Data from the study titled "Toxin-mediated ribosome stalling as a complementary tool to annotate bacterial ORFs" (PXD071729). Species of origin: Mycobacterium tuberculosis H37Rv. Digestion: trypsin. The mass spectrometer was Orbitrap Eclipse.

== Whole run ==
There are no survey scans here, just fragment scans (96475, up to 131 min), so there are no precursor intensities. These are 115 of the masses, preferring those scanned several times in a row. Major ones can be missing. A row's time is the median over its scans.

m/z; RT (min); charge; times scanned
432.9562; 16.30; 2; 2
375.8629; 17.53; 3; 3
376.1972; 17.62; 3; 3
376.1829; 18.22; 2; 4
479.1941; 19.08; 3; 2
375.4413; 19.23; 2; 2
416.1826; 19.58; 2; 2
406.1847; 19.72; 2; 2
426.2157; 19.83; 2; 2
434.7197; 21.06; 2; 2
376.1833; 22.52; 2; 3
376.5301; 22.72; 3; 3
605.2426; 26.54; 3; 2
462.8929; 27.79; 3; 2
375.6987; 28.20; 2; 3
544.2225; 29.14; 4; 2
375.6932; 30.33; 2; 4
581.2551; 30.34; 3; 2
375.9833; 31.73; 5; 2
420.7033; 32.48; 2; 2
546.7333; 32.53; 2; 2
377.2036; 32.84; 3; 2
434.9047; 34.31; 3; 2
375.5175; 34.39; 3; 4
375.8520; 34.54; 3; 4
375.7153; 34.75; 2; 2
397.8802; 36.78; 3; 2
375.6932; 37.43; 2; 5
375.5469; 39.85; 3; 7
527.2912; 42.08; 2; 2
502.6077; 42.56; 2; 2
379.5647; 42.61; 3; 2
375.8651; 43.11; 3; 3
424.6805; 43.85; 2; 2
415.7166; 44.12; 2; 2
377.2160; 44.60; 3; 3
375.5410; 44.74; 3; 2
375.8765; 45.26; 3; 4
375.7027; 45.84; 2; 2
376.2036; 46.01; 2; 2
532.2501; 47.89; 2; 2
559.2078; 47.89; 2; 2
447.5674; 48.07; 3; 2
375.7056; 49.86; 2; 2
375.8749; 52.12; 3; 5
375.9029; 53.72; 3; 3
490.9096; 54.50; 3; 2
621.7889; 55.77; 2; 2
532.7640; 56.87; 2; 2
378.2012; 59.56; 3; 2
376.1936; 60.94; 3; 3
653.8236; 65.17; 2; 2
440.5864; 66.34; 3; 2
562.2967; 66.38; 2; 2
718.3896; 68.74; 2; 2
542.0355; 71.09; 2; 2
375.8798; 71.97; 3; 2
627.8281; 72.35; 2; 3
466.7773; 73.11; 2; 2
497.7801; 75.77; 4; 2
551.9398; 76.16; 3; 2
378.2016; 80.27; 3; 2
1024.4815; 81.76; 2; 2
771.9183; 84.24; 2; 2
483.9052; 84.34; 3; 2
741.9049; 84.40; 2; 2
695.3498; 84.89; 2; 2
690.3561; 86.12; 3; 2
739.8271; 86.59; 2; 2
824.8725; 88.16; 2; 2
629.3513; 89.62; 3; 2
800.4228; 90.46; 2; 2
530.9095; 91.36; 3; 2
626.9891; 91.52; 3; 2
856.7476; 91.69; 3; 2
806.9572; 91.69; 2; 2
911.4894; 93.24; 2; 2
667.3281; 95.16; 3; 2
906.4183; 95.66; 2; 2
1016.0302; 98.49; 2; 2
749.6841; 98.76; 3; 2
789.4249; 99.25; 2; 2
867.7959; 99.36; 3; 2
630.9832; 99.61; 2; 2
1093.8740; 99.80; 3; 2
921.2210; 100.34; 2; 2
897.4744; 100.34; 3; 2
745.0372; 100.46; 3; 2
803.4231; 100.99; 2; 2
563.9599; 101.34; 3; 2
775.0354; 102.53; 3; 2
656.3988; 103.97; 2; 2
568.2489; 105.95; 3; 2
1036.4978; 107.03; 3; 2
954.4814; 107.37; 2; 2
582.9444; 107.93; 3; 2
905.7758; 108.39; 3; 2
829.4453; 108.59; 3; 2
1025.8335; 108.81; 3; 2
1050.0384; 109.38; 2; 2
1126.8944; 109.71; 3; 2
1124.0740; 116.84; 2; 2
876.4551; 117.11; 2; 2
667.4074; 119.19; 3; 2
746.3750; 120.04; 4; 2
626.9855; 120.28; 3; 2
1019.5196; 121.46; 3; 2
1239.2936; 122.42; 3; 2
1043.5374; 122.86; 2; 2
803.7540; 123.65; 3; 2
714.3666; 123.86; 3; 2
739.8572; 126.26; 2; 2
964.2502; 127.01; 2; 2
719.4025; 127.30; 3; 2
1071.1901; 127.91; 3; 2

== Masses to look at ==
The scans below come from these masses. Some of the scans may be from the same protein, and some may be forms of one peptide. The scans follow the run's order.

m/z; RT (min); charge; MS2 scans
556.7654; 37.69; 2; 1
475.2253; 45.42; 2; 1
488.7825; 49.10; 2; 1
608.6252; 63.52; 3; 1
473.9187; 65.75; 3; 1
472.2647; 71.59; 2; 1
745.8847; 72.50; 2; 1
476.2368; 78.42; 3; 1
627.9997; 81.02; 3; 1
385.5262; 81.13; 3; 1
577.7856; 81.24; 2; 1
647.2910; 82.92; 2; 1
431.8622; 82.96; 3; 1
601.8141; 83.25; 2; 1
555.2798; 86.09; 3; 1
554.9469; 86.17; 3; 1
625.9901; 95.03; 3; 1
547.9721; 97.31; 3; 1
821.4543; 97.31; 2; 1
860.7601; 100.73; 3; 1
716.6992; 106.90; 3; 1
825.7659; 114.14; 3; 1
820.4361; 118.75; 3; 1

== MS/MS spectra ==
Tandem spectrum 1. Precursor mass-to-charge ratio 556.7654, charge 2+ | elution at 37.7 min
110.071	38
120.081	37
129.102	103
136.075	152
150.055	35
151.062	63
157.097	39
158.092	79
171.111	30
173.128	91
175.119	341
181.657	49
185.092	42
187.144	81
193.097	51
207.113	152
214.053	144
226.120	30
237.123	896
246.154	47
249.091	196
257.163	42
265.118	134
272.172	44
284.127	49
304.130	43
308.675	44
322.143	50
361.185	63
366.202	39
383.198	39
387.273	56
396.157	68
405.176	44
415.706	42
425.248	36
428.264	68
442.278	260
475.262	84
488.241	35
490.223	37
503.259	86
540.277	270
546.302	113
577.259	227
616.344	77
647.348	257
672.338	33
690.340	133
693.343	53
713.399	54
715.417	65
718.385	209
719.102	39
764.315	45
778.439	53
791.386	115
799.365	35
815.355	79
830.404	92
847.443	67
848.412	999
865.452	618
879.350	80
Explained peaks:
imm(Y) 136.075
y1-NH3 158.092
y1 175.119
a2 237.123
b2 265.118
b3-H2O 304.130
b3 322.143
y3 361.185
b4-H2O 405.176
y8-H2O++ 415.706
y4 490.223
y5 577.259
y6-H2O 672.338
y6 690.340
y7 791.386
y8-H2O 830.404
y8 848.412
Top hit: TYGTLSEGER
Reliability: 99%
Probable co-eluting peptide: TM(ox)FATAGAATR (2+, m/z 557.27): b2 249.091, b3 396.157, y5 475.262, y6 546.302, y7 647.348, y8 718.385, y9 865.452

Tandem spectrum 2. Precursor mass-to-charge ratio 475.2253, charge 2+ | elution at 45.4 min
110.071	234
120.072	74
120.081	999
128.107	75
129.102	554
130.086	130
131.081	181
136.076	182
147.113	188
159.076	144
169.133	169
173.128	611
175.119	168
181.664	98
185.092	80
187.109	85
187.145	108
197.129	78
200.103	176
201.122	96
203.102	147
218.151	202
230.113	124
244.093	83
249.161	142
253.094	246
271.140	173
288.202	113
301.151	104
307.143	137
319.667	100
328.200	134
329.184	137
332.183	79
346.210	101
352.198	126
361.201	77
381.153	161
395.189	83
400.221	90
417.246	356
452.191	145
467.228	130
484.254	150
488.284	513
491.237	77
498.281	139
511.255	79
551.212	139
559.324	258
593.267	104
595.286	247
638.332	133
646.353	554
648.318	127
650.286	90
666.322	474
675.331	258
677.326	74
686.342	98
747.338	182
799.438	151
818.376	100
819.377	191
Explained peaks: nothing assigned
Top hit: unknown
A peptide near this m/z would explain some peaks: TLHDQALSAAAQAK (3+, m/z 475.59): y1 147.113, y2 218.151, y3 346.210, b3 352.198, y4 417.246, b4 467.228, y5 488.284, y6 559.324, b5 595.286, y7 646.353, b6 666.322

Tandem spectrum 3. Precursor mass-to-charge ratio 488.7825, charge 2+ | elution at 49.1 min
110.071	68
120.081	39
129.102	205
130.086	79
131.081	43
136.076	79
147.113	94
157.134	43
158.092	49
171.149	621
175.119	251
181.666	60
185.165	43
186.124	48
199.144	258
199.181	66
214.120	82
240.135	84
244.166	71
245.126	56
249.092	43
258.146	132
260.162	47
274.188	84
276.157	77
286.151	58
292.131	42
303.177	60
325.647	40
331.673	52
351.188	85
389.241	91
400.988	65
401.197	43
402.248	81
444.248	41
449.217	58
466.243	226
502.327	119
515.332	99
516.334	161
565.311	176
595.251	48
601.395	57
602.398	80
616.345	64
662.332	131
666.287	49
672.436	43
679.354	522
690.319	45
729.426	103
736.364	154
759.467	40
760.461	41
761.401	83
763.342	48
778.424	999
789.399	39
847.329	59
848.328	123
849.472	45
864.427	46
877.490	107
Explained peaks:
imm(Y) 136.076
y1-NH3 158.092
a2 171.149
y1 175.119
internal VN-CO 186.124
b2 199.144
internal VN 214.120
y2-NH3 286.151
internal YQ 292.131
y2 303.177
y3-NH3 449.217
y3 466.243
y4 565.311
y5-NH3 662.332
y5 679.354
y6-NH3 761.401
y6 778.424
y7 877.490
Top hit: VVVNVYQR
Reliability: 99%
Probable co-eluting peptide: EKQDTTSAVLLEK (3+, m/z 487.93): y1 147.113, b2 258.146, y2 276.157, y3 389.241, y4 502.327, y5 601.395, y7 759.467

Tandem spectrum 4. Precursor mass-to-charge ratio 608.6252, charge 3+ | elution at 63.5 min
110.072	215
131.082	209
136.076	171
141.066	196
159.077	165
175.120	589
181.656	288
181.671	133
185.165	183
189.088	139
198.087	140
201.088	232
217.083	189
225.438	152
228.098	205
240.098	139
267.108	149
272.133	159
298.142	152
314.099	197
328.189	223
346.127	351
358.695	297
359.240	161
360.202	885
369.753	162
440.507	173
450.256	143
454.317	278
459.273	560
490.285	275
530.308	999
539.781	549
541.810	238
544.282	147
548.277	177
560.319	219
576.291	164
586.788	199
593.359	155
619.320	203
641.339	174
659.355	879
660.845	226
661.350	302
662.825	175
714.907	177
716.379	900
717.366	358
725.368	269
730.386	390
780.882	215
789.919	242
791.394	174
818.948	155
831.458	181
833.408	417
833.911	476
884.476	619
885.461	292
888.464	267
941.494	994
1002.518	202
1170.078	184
Explained peaks:
imm(H) 110.072
a2 131.082
b2-H2O 141.066
b2 159.077
y1 175.120
b3-H2O 228.098
internal APE 298.142
internal SEE 346.127
y6++ 358.695
y3 359.240
y4 490.285
y10++ 539.781
y12++ 660.845
y12++ iso1 661.350
y6 716.379
y13++ 725.368
y14-H2O++ 780.882
y15++ 833.408
y15++ iso1 833.911
y8 884.476
y9 941.494
Top hit: GTSEEIEHGPAPEMLAR
Reliability: 99%
Probable co-eluting peptide: RVVVSKDDTVIVDGGGTAEAVANR (4+, m/z 607.83): y3 360.202, b4 454.317, y4 459.273, y5 530.308, y6 659.355, y7 730.386, y9 888.464

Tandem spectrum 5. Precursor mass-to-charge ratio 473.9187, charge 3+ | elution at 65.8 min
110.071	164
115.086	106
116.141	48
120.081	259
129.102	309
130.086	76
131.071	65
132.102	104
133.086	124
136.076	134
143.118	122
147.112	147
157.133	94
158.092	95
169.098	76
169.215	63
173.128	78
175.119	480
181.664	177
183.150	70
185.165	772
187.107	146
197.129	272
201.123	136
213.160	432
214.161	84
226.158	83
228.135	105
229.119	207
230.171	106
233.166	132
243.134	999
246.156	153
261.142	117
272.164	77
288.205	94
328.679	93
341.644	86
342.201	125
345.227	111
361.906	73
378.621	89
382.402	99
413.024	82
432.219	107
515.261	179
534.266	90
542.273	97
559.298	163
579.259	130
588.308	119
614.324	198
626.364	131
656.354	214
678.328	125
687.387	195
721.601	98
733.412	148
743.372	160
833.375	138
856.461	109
Explained peaks: nothing assigned
Top hit: unknown

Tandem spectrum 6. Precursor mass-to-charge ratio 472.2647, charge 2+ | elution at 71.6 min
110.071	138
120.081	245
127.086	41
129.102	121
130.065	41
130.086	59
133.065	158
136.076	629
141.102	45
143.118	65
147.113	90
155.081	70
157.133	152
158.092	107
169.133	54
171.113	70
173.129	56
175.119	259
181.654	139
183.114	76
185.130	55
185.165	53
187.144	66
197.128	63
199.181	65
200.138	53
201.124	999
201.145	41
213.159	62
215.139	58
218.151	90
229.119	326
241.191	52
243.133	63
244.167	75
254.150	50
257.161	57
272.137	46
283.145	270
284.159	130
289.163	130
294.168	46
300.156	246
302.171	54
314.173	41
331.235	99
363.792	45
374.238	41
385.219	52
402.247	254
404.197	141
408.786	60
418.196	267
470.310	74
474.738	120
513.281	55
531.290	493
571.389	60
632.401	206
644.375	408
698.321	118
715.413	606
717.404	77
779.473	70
Explained peaks:
internal LG-CO 143.118
internal LA-CO 157.133
y1-NH3 158.092
internal LG 171.113
y1 175.119
internal LA 185.130
a2 201.124
internal IE-CO 215.139
b2 229.119
internal IE 243.133
y3-NH3 272.137
y3 289.163
b3 300.156
internal AIE 314.173
y4-NH3 385.219
y4 402.247
y5-H2O 513.281
y5 531.290
y6 644.375
y7 715.413
Top hit: DLAIELGGR
Reliability: 99%

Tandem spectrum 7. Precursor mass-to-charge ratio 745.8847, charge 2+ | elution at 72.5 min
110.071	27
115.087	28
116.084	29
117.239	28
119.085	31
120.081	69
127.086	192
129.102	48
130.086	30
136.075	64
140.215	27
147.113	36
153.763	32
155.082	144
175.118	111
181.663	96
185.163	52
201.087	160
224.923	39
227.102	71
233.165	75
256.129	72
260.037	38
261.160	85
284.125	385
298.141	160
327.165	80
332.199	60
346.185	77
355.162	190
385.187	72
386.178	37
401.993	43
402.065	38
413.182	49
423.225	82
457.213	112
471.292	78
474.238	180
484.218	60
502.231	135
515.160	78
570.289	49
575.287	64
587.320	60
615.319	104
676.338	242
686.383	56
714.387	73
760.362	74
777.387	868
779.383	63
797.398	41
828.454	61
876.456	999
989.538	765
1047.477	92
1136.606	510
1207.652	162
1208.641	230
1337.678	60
Explained peaks: nothing assigned
Top hit: not identified

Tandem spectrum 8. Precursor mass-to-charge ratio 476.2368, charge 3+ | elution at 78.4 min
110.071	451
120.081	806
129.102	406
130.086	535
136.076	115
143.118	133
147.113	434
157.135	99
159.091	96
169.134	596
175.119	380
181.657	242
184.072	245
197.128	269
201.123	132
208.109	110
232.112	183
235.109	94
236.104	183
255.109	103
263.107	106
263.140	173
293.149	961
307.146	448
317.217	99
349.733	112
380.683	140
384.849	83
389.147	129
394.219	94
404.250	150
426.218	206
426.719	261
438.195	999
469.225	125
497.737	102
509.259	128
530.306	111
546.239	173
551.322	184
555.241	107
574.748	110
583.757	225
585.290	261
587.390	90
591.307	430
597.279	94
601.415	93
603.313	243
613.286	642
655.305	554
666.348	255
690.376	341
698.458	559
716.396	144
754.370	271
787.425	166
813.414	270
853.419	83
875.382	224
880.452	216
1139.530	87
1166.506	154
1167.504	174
Explained peaks:
imm(H) 110.071
imm(F) 120.081
y1-H2O 129.102
y1-NH3 130.086
y1 147.113
internal FS 235.109
b2-NH3 255.109
b5++ 307.146
y3 317.217
b6++ 380.683
y4 404.250
b7++ 438.195
b9-H2O++ 546.239
y5 551.322
b9++ 555.241
b10-H2O++ 574.748
b10++ 583.757
a5 585.290
b5 613.286
y6 666.348
y7 813.414
b7 875.382
b10 1166.506
b10 iso1 1167.504
Top hit: DRFGHFDFSGIK with an M+1 precursor
Reliability: 99%

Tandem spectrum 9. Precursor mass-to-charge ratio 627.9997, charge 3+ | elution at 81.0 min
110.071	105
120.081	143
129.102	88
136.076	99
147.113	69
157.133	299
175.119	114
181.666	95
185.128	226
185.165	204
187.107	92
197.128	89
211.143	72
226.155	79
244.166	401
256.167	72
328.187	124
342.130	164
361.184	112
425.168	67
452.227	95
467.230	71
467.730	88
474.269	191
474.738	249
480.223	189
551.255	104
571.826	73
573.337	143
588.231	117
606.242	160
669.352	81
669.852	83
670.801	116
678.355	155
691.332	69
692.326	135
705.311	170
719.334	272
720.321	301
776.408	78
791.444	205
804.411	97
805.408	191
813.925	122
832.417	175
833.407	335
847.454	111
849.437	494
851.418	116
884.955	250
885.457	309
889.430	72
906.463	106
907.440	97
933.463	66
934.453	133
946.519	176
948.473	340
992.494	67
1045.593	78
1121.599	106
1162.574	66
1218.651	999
Explained peaks:
imm(H) 110.071
imm(F) 120.081
a2 157.133
y1 175.119
b2 185.128
b3 256.167
y3 361.184
y4 474.269
y5 573.337
y13-H2O++ 669.352
y13-NH3++ 669.852
y13++ 678.355
y7 791.444
y16-NH3++ 805.408
y16++ 813.925
y17++ 849.437
y18++ 884.955
y18++ iso1 885.457
y11 1121.599
y12 1218.651
Top hit: IAAAAEHPSSGVAFVLGER
Reliability: 99%

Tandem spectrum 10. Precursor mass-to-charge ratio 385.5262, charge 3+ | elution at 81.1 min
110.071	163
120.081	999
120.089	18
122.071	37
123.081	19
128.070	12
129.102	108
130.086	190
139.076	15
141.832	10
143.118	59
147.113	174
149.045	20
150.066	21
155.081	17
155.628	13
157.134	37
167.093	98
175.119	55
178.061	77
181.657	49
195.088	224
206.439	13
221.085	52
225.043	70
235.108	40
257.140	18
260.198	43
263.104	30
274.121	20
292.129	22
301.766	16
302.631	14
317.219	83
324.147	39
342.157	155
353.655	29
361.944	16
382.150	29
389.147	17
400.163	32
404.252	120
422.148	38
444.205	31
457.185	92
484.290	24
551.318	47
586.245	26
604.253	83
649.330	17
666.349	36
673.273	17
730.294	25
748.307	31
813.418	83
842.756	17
Explained peaks:
imm(H) 110.071
imm(F) 120.081
y1-H2O 129.102
y1-NH3 130.086
y1 147.113
internal GH-CO 167.093
internal GH 195.088
internal FS 235.108
y2 260.198
internal FD 263.104
internal FSG-H2O 274.121
internal FSG 292.129
b5++ 302.631
y3 317.219
b3-H2O 324.147
b3 342.157
internal HFD 400.163
y4 404.252
internal GHFD 457.185
y5 551.318
b5-H2O 586.245
b5 604.253
y6 666.349
y7 813.418
Top hit: FGHFDFSGIK
Reliability: 99%

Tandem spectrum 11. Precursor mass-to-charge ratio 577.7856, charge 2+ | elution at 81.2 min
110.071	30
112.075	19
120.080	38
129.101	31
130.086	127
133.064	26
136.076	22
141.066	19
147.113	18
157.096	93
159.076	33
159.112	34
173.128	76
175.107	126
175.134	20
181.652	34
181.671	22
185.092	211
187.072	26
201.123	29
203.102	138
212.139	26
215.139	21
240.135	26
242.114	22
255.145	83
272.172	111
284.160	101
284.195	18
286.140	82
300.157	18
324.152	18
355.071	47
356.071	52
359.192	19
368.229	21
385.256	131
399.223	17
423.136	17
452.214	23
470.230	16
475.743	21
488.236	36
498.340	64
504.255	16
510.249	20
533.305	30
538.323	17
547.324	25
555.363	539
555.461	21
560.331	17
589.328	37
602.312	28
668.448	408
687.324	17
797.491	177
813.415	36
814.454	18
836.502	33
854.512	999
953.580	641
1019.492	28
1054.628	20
Explained peaks:
imm(H) 110.071
imm(F) 120.080
y1-H2O 129.101
y1-NH3 130.086
y1 147.113
y8++ 475.743
y9++ 504.255
y5-H2O 533.305
y7 813.415
Top hit: FGHFDFSGIK
Reliability: 90%
Probable co-eluting peptide: TTVGEIGILPR (2+, m/z 578.34): b2 203.102, y2 272.172, b4 359.192, y3 385.256, b5 488.236, y4 498.340, y5 555.363, y6 668.448, y7 797.491, y8 854.512, y9 953.580, y10 1054.628

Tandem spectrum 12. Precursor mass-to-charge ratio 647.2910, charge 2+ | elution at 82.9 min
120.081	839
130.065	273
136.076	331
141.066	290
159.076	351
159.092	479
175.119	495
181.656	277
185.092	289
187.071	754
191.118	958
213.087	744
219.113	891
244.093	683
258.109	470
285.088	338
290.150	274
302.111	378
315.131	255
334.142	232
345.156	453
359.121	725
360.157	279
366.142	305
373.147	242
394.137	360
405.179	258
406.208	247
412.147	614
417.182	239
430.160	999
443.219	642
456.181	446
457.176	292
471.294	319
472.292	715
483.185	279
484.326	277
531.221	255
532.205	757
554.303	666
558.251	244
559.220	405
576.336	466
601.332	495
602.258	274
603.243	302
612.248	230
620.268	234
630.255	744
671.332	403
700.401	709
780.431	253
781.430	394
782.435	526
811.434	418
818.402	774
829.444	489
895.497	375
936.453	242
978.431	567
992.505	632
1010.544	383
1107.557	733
Explained peaks:
imm(F) 120.081
y1 175.119
y3 443.219
y4 558.251
y5 671.332
y6 818.402
y7 978.431
Top hit: DSLC(cam)FLDHMR
Reliability: 90%
Probable co-eluting peptide: WDYEVESPLR (2+, m/z 647.31): y4 472.292, y5 601.332, y6 700.401, y7 829.444, y8 992.505

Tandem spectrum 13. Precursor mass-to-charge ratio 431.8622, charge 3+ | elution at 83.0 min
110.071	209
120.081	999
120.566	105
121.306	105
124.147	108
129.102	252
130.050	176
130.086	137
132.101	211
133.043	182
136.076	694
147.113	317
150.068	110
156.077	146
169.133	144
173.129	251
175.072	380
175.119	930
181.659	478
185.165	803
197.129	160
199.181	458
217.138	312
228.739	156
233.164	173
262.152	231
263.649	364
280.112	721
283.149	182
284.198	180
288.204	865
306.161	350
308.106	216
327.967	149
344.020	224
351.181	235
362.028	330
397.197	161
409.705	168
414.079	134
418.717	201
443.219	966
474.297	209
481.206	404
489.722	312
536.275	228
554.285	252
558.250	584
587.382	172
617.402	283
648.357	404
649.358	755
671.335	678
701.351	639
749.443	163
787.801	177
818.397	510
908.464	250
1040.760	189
Same neutral mass as scan 12, in a different charge state and at about the same time. The peaks in common include that scan's y1, y3, y4, y5 and y6.
Explained peaks:
imm(H) 110.071
imm(F) 120.081
imm(C(cam)) 133.043
a2 175.072
y1 175.119
y2 306.161
y6++ 409.705
y3 443.219
y7-NH3++ 481.206
y7++ 489.722
y4 558.250
y5 671.335
y6 818.397
Top hit: DSLC(cam)FLDHMR
Reliability: 99%

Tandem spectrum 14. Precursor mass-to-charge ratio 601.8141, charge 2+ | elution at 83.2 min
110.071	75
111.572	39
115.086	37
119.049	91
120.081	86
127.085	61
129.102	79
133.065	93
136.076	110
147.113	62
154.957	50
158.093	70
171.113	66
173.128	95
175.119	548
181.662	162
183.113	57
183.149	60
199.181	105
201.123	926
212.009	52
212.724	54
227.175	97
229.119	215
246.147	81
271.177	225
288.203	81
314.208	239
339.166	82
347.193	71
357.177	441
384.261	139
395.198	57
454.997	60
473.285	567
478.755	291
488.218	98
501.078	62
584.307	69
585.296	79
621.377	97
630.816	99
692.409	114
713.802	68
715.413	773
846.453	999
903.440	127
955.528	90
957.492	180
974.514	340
Explained peaks:
y1-NH3 158.093
y1 175.119
a2 201.123
b2 229.119
y2-NH3 271.177
y2 288.203
b3-H2O 339.166
b3 357.177
y4 473.285
y8-H2O++ 478.755
b4 488.218
y5-NH3 585.296
y6 715.413
y7 846.453
y8-NH3 957.492
y8 974.514
Top hit: DLQMLEGQLR
Reliability: 99%

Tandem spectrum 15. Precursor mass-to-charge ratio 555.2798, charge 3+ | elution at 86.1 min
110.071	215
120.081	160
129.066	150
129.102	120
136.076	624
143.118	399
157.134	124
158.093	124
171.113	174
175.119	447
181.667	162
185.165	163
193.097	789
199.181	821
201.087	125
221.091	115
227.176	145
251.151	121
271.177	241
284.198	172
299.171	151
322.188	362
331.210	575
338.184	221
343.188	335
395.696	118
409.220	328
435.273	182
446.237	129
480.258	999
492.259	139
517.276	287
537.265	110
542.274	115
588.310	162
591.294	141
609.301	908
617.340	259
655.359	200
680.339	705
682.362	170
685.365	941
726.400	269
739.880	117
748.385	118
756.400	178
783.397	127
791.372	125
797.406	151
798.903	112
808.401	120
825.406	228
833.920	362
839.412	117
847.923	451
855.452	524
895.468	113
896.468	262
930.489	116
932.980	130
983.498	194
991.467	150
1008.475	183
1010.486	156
Explained peaks:
imm(H) 110.071
imm(Y) 136.076
y1-NH3 158.093
y1 175.119
a2 193.097
internal AE 201.087
b2 221.091
internal HI 251.151
internal LAH 322.188
y2 338.184
y7-H2O++ 395.696
y3 409.220
internal LAHI 435.273
y4 480.258
b9++ 492.259
b5 542.274
y5-H2O 591.294
y5 609.301
b6 655.359
y6 680.339
b7 726.400
y7-NH3 791.372
y7 808.401
b9 983.498
y9 1008.475
Top hit: GYLAHIAEQAEAAYR with an M+1 precursor
Reliability: 99%

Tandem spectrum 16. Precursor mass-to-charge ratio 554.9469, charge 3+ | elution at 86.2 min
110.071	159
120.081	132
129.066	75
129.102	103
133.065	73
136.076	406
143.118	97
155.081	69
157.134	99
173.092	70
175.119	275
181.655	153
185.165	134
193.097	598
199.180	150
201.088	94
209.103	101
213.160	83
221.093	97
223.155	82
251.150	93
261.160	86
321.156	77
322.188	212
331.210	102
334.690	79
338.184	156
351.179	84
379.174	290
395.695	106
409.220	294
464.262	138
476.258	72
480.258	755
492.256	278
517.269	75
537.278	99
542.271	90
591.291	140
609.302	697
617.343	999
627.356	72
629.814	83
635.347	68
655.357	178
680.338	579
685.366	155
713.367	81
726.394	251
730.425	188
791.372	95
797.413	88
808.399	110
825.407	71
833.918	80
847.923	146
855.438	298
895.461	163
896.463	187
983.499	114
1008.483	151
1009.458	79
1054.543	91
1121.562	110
Explained peaks:
imm(H) 110.071
imm(Y) 136.076
internal AE-CO 173.092
y1 175.119
a2 193.097
internal AE 201.088
internal AH 209.103
b2 221.093
internal HI-CO 223.155
internal HI 251.150
y2-NH3 321.156
internal LAH 322.188
y2 338.184
y7-H2O++ 395.695
y3 409.220
y4 480.258
b9++ 492.256
b5 542.271
y5-H2O 591.291
y5 609.302
y11++ 629.814
b6 655.357
y6 680.338
y13-NH3++ 713.367
b7 726.394
y7-NH3 791.372
y7 808.399
b8 855.438
b9 983.499
y9 1008.483
b10 1054.543
y10 1121.562
Top hit: GYLAHIAEQAEAAYR
Reliability: 99%

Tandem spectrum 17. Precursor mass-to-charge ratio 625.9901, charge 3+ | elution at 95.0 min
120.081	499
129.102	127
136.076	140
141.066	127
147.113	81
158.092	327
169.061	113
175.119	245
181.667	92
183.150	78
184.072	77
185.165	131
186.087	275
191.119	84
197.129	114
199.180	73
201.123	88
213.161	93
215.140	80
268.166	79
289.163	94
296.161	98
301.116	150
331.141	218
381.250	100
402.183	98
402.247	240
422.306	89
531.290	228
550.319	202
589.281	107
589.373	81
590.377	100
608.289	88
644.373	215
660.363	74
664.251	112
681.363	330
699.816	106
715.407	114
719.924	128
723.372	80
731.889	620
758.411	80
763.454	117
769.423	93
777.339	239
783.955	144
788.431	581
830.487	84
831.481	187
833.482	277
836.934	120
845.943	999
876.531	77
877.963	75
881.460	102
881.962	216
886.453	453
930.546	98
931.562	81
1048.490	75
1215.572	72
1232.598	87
Against scan 6, the neutral mass is about 932.43 Da heavier. Recurring here: that scan's y1, y3, y4, y5, y6 and y7. Moved by the same mass: scan 6's b3 to 1232.598 (b11 here).
Explained peaks:
imm(F) 120.081
a2 158.092
b2-NH3 169.061
y1 175.119
b2 186.087
internal LT-H2O 197.129
internal LT 215.140
y3 289.163
b3 301.116
y4 402.247
y5 531.290
y10++ 550.319
b11-NH3++ 608.289
y6 644.373
y12++ 681.363
y7 715.407
y13-NH3++ 723.372
y13++ 731.889
b7 777.339
y14++ 788.431
y15-H2O++ 836.934
y15++ 845.943
y16++ 881.460
b11-NH3 1215.572
b11 1232.598
Top hit: NADLTFDRDLAIELGGR
Reliability: 99%

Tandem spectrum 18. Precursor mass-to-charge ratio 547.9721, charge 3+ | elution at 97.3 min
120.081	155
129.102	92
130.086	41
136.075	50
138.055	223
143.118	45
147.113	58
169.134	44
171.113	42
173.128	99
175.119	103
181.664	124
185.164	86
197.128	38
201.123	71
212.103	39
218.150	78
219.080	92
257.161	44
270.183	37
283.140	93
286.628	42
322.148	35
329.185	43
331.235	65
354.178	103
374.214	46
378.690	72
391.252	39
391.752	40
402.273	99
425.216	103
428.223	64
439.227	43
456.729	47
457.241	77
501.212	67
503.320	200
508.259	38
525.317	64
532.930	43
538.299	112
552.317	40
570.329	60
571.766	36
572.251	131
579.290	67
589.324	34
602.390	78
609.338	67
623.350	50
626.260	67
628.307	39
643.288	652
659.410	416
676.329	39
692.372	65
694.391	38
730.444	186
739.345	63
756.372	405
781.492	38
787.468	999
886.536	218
Explained peaks:
y1-H2O 129.102
y1-NH3 130.086
y1 147.113
y2-NH3 201.123
internal PN 212.103
y2 218.150
b2 219.080
internal LVG 270.183
internal PNA 283.140
internal AGVT 329.185
y3 331.235
internal PNAA 354.178
y4 402.273
internal PNAAA 425.216
b5 501.212
y5 503.320
internal PNAAAL 538.299
b6 572.251
b7-CH4SO 579.290
y6 602.390
b7-NH3 626.260
b7 643.288
y7 659.410
b8-CH4SO 692.372
y8 730.444
b8-NH3 739.345
b8 756.372
y9 787.468
y10 886.536
Top hit: AM(ox)PNAAALVGAGVTALAK
Reliability: 99%

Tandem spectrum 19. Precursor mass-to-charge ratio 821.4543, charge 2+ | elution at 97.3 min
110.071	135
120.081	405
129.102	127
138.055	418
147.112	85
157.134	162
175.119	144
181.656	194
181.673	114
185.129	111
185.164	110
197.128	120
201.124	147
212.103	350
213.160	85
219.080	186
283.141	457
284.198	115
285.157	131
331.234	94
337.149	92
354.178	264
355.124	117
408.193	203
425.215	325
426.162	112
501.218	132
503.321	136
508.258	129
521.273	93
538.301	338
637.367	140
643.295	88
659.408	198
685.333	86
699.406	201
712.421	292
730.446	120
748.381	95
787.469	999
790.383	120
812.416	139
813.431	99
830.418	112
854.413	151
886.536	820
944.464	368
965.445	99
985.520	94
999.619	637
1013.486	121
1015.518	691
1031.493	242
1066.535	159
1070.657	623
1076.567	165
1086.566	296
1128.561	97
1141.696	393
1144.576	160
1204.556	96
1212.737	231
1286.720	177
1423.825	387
The same neutral mass as scan 18, at another charge and at about the same time. Shared peaks include scan 18's b7, y1, y3, y5, y7, y8, y9 and y10.
Explained peaks:
y1-H2O 129.102
y1 147.112
y2-NH3 201.124
b2 219.080
internal PNA 283.141
internal ALV 284.198
internal VGAG 285.157
y3 331.234
internal PNAA 354.178
internal PNAAA 425.215
b5 501.218
y5 503.321
internal PNAAAL 538.301
b7 643.295
y7 659.408
y16++ 712.421
y8 730.446
y9 787.469
y10 886.536
y11 999.619
y12 1070.657
y13 1141.696
y14 1212.737
y16 1423.825
Top hit: AM(ox)PNAAALVGAGVTALAK
Reliability: 99%

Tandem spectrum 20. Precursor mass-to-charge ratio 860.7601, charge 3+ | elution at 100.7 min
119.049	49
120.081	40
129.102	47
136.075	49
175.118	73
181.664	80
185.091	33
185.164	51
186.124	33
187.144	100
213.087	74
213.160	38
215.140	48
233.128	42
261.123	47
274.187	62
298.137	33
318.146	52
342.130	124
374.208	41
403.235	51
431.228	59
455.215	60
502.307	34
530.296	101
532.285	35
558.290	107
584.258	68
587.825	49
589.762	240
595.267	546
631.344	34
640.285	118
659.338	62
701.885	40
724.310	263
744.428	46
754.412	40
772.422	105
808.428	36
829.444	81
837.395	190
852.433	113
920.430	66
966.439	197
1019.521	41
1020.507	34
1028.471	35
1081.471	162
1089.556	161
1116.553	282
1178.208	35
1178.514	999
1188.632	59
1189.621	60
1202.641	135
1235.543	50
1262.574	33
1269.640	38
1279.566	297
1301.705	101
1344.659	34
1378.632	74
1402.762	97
Explained peaks:
imm(Y) 136.075
y1 175.118
internal PD-CO 185.091
internal LV-CO 185.164
b2 186.124
internal IT-CO 187.144
internal PD 213.087
internal LV 213.160
internal IT 215.140
internal PY-CO 233.128
internal PY 261.123
y4++ 298.137
internal GPY 318.146
internal PDE 342.130
internal PYL 374.208
internal LGPY 431.228
internal PDEL 455.215
a6 530.296
b6 558.290
internal PDELE 584.258
y9++ 589.762
y4 595.267
a7 631.344
y10++ 640.285
b7 659.338
b14++ 701.885
y5 724.310
a8 744.428
b8-H2O 754.412
b8 772.422
b9 829.444
y6 837.395
y7 966.439
y8 1081.471
b11 1089.556
y9 1178.514
b12 1202.641
y10 1279.566
b13 1301.705
y11 1378.632
b14 1402.762
Top hit: GKDSGITLGPYLVTPDELEPYC(cam)R
Reliability: 99%

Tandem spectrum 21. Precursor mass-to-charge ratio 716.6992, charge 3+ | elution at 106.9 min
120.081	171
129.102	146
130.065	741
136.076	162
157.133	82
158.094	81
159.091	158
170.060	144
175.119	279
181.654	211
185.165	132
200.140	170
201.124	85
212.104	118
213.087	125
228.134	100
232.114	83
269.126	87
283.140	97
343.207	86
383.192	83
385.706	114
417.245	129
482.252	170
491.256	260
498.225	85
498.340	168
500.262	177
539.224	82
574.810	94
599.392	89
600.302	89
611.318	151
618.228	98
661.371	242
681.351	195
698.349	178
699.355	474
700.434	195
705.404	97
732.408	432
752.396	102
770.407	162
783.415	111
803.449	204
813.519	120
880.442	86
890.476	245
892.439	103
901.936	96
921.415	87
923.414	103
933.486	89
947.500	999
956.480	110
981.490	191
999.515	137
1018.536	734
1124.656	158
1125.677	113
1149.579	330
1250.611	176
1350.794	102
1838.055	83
Explained peaks:
y1-NH3 158.094
y1 175.119
a2 200.140
b2 228.134
b4-NH3 383.192
y3 417.245
b5-NH3 498.225
y5 661.371
b7-H2O 681.351
y6 732.408
b8-H2O 752.396
b8 770.407
y7 803.449
b9-H2O 880.442
y8 890.476
y9 947.500
b10-H2O 981.490
b10 999.515
y10 1018.536
y11 1149.579
y12 1250.611
Top hit: QVATDLAAQTMAGSAAMLLER
Reliability: 99%

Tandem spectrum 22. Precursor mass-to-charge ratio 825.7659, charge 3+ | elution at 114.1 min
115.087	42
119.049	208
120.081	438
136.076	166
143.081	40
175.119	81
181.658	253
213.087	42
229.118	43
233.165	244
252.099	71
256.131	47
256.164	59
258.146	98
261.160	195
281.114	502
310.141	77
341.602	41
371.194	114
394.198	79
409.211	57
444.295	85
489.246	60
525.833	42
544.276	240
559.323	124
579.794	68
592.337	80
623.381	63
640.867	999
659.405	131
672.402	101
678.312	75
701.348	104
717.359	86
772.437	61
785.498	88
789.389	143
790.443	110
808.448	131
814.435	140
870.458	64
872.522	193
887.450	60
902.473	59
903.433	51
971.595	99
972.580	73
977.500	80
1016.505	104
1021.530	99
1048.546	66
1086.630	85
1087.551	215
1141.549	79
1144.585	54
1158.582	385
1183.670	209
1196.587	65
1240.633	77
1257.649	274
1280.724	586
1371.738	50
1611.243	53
Explained peaks:
imm(Y) 136.076
y1 175.119
b3 258.146
internal PPD 310.141
internal PPDV 409.211
y4 444.295
y5 559.323
y11++ 592.337
y12++ 640.867
y6 672.402
b8 701.348
y7 785.498
b9 814.435
y8 872.522
y9 971.595
b10 977.500
b11 1048.546
y10 1086.630
y11 1183.670
y12 1280.724
Top hit: TGVLSGDAIYAM(ox)PPDVSLLDLVGR
Reliability: 99%
Probable co-eluting peptide: AALDPTGYLNAAVLFD (2+, m/z 825.92): b2 143.081, y2 281.114, b4 371.194, y3 394.198, b10 1016.505, b11 1087.551, b12 1158.582, b13 1257.649

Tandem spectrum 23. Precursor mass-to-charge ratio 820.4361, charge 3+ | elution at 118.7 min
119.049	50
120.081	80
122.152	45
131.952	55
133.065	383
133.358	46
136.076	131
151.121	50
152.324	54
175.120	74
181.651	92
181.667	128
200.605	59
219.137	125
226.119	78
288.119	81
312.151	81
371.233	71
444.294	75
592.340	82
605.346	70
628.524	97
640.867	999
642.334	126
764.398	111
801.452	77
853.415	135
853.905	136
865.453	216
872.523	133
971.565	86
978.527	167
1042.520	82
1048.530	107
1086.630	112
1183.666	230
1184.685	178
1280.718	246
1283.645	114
Against scan 22, the neutral mass is about 15.99 Da lighter. Shared peaks include scan 22's y1, y4, y8, y10, y11, y11++, y12 and y12++.
Explained peaks:
imm(Y) 136.076
y1 175.120
b4 371.233
y4 444.294
y11++ 592.340
y12++ 640.867
y8 872.523
b11 1048.530
y10 1086.630
y11 1183.666
y12 1280.718
Top hit: TGVLSGDAIYAMPPDVSLLDLVGR
Reliability: 90%

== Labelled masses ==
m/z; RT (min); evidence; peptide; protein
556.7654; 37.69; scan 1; TYGTLSEGER; Probable conserved ATP-binding protein ABC transporter (I6YF11)
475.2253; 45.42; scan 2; not assigned; -
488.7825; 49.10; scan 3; VVVNVYQR; Possible bifunctional enzyme: 2-hydroxyhepta-2,4-diene-1,7-dioate isomerase (HHDD isomerase) + cyclase/dehydrase (O86346)
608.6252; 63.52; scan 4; GTSEEIEHGPAPEMLAR; Possible bifunctional enzyme: 2-hydroxyhepta-2,4-diene-1,7-dioate isomerase (HHDD isomerase) + cyclase/dehydrase (O86346)
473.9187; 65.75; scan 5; not assigned; -
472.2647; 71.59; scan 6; DLAIELGGR; Possible bifunctional enzyme: 2-hydroxyhepta-2,4-diene-1,7-dioate isomerase (HHDD isomerase) + cyclase/dehydrase (O86346)
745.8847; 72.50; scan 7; not assigned; -
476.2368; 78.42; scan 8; DRFGHFDFSGIK with an M+1 precursor; Possible bifunctional enzyme: 2-hydroxyhepta-2,4-diene-1,7-dioate isomerase (HHDD isomerase) + cyclase/dehydrase (O86346)
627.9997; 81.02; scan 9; IAAAAEHPSSGVAFVLGER; Probable conserved ATP-binding protein ABC transporter (I6YF11)
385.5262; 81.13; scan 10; FGHFDFSGIK; Possible bifunctional enzyme: 2-hydroxyhepta-2,4-diene-1,7-dioate isomerase (HHDD isomerase) + cyclase/dehydrase (O86346)
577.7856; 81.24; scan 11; FGHFDFSGIK; Possible bifunctional enzyme: 2-hydroxyhepta-2,4-diene-1,7-dioate isomerase (HHDD isomerase) + cyclase/dehydrase (O86346)
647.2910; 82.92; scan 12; DSLC(cam)FLDHMR; Possible bifunctional enzyme: 2-hydroxyhepta-2,4-diene-1,7-dioate isomerase (HHDD isomerase) + cyclase/dehydrase (O86346)
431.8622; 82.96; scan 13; DSLC(cam)FLDHMR; Possible bifunctional enzyme: 2-hydroxyhepta-2,4-diene-1,7-dioate isomerase (HHDD isomerase) + cyclase/dehydrase (O86346)
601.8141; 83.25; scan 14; DLQMLEGQLR; Possible bifunctional enzyme: 2-hydroxyhepta-2,4-diene-1,7-dioate isomerase (HHDD isomerase) + cyclase/dehydrase (O86346)
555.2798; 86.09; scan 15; GYLAHIAEQAEAAYR with an M+1 precursor; Possible bifunctional enzyme: 2-hydroxyhepta-2,4-diene-1,7-dioate isomerase (HHDD isomerase) + cyclase/dehydrase (O86346)
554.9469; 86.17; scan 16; GYLAHIAEQAEAAYR; Possible bifunctional enzyme: 2-hydroxyhepta-2,4-diene-1,7-dioate isomerase (HHDD isomerase) + cyclase/dehydrase (O86346)
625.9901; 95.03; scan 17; NADLTFDRDLAIELGGR; Possible bifunctional enzyme: 2-hydroxyhepta-2,4-diene-1,7-dioate isomerase (HHDD isomerase) + cyclase/dehydrase (O86346)
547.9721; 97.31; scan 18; AM(ox)PNAAALVGAGVTALAK; proC
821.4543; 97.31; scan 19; AM(ox)PNAAALVGAGVTALAK; proC
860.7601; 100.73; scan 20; GKDSGITLGPYLVTPDELEPYC(cam)R; Possible bifunctional enzyme: 2-hydroxyhepta-2,4-diene-1,7-dioate isomerase (HHDD isomerase) + cyclase/dehydrase (O86346)
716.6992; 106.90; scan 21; QVATDLAAQTMAGSAAMLLER; proC
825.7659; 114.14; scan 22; TGVLSGDAIYAM(ox)PPDVSLLDLVGR; Possible bifunctional enzyme: 2-hydroxyhepta-2,4-diene-1,7-dioate isomerase (HHDD isomerase) + cyclase/dehydrase (O86346)
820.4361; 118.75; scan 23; TGVLSGDAIYAMPPDVSLLDLVGR; Possible bifunctional enzyme: 2-hydroxyhepta-2,4-diene-1,7-dioate isomerase (HHDD isomerase) + cyclase/dehydrase (O86346)

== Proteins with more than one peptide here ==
- Scans 1 and 9: 2 peptides of Probable conserved ATP-binding protein ABC transporter (Rv3041c, I6YF11). These scans cover residues 66-84 and 157-166 of its 287 residues.
- Scans 3, 4, 6, 8, 10, 11, 12, 13, 14, 15, 16, 17, 20, 22 and 23: 11 peptides of Possible bifunctional enzyme: 2-hydroxyhepta-2,4-diene-1,7-dioate isomerase (HHDD isomerase) + cyclase/dehydrase (Rv0939, O86346). These scans cover residues 14-37, 76-85, 170-179, 185-207, 425-441, 457-468, 471-487, 568-582 and 608-615 of its 644 residues.
- Scans 18, 19 and 21: 2 peptides of Pyrroline-5-carboxylate reductase (proC, P9WHU7). These scans cover residues 125-142 and 205-225 of its 295 residues.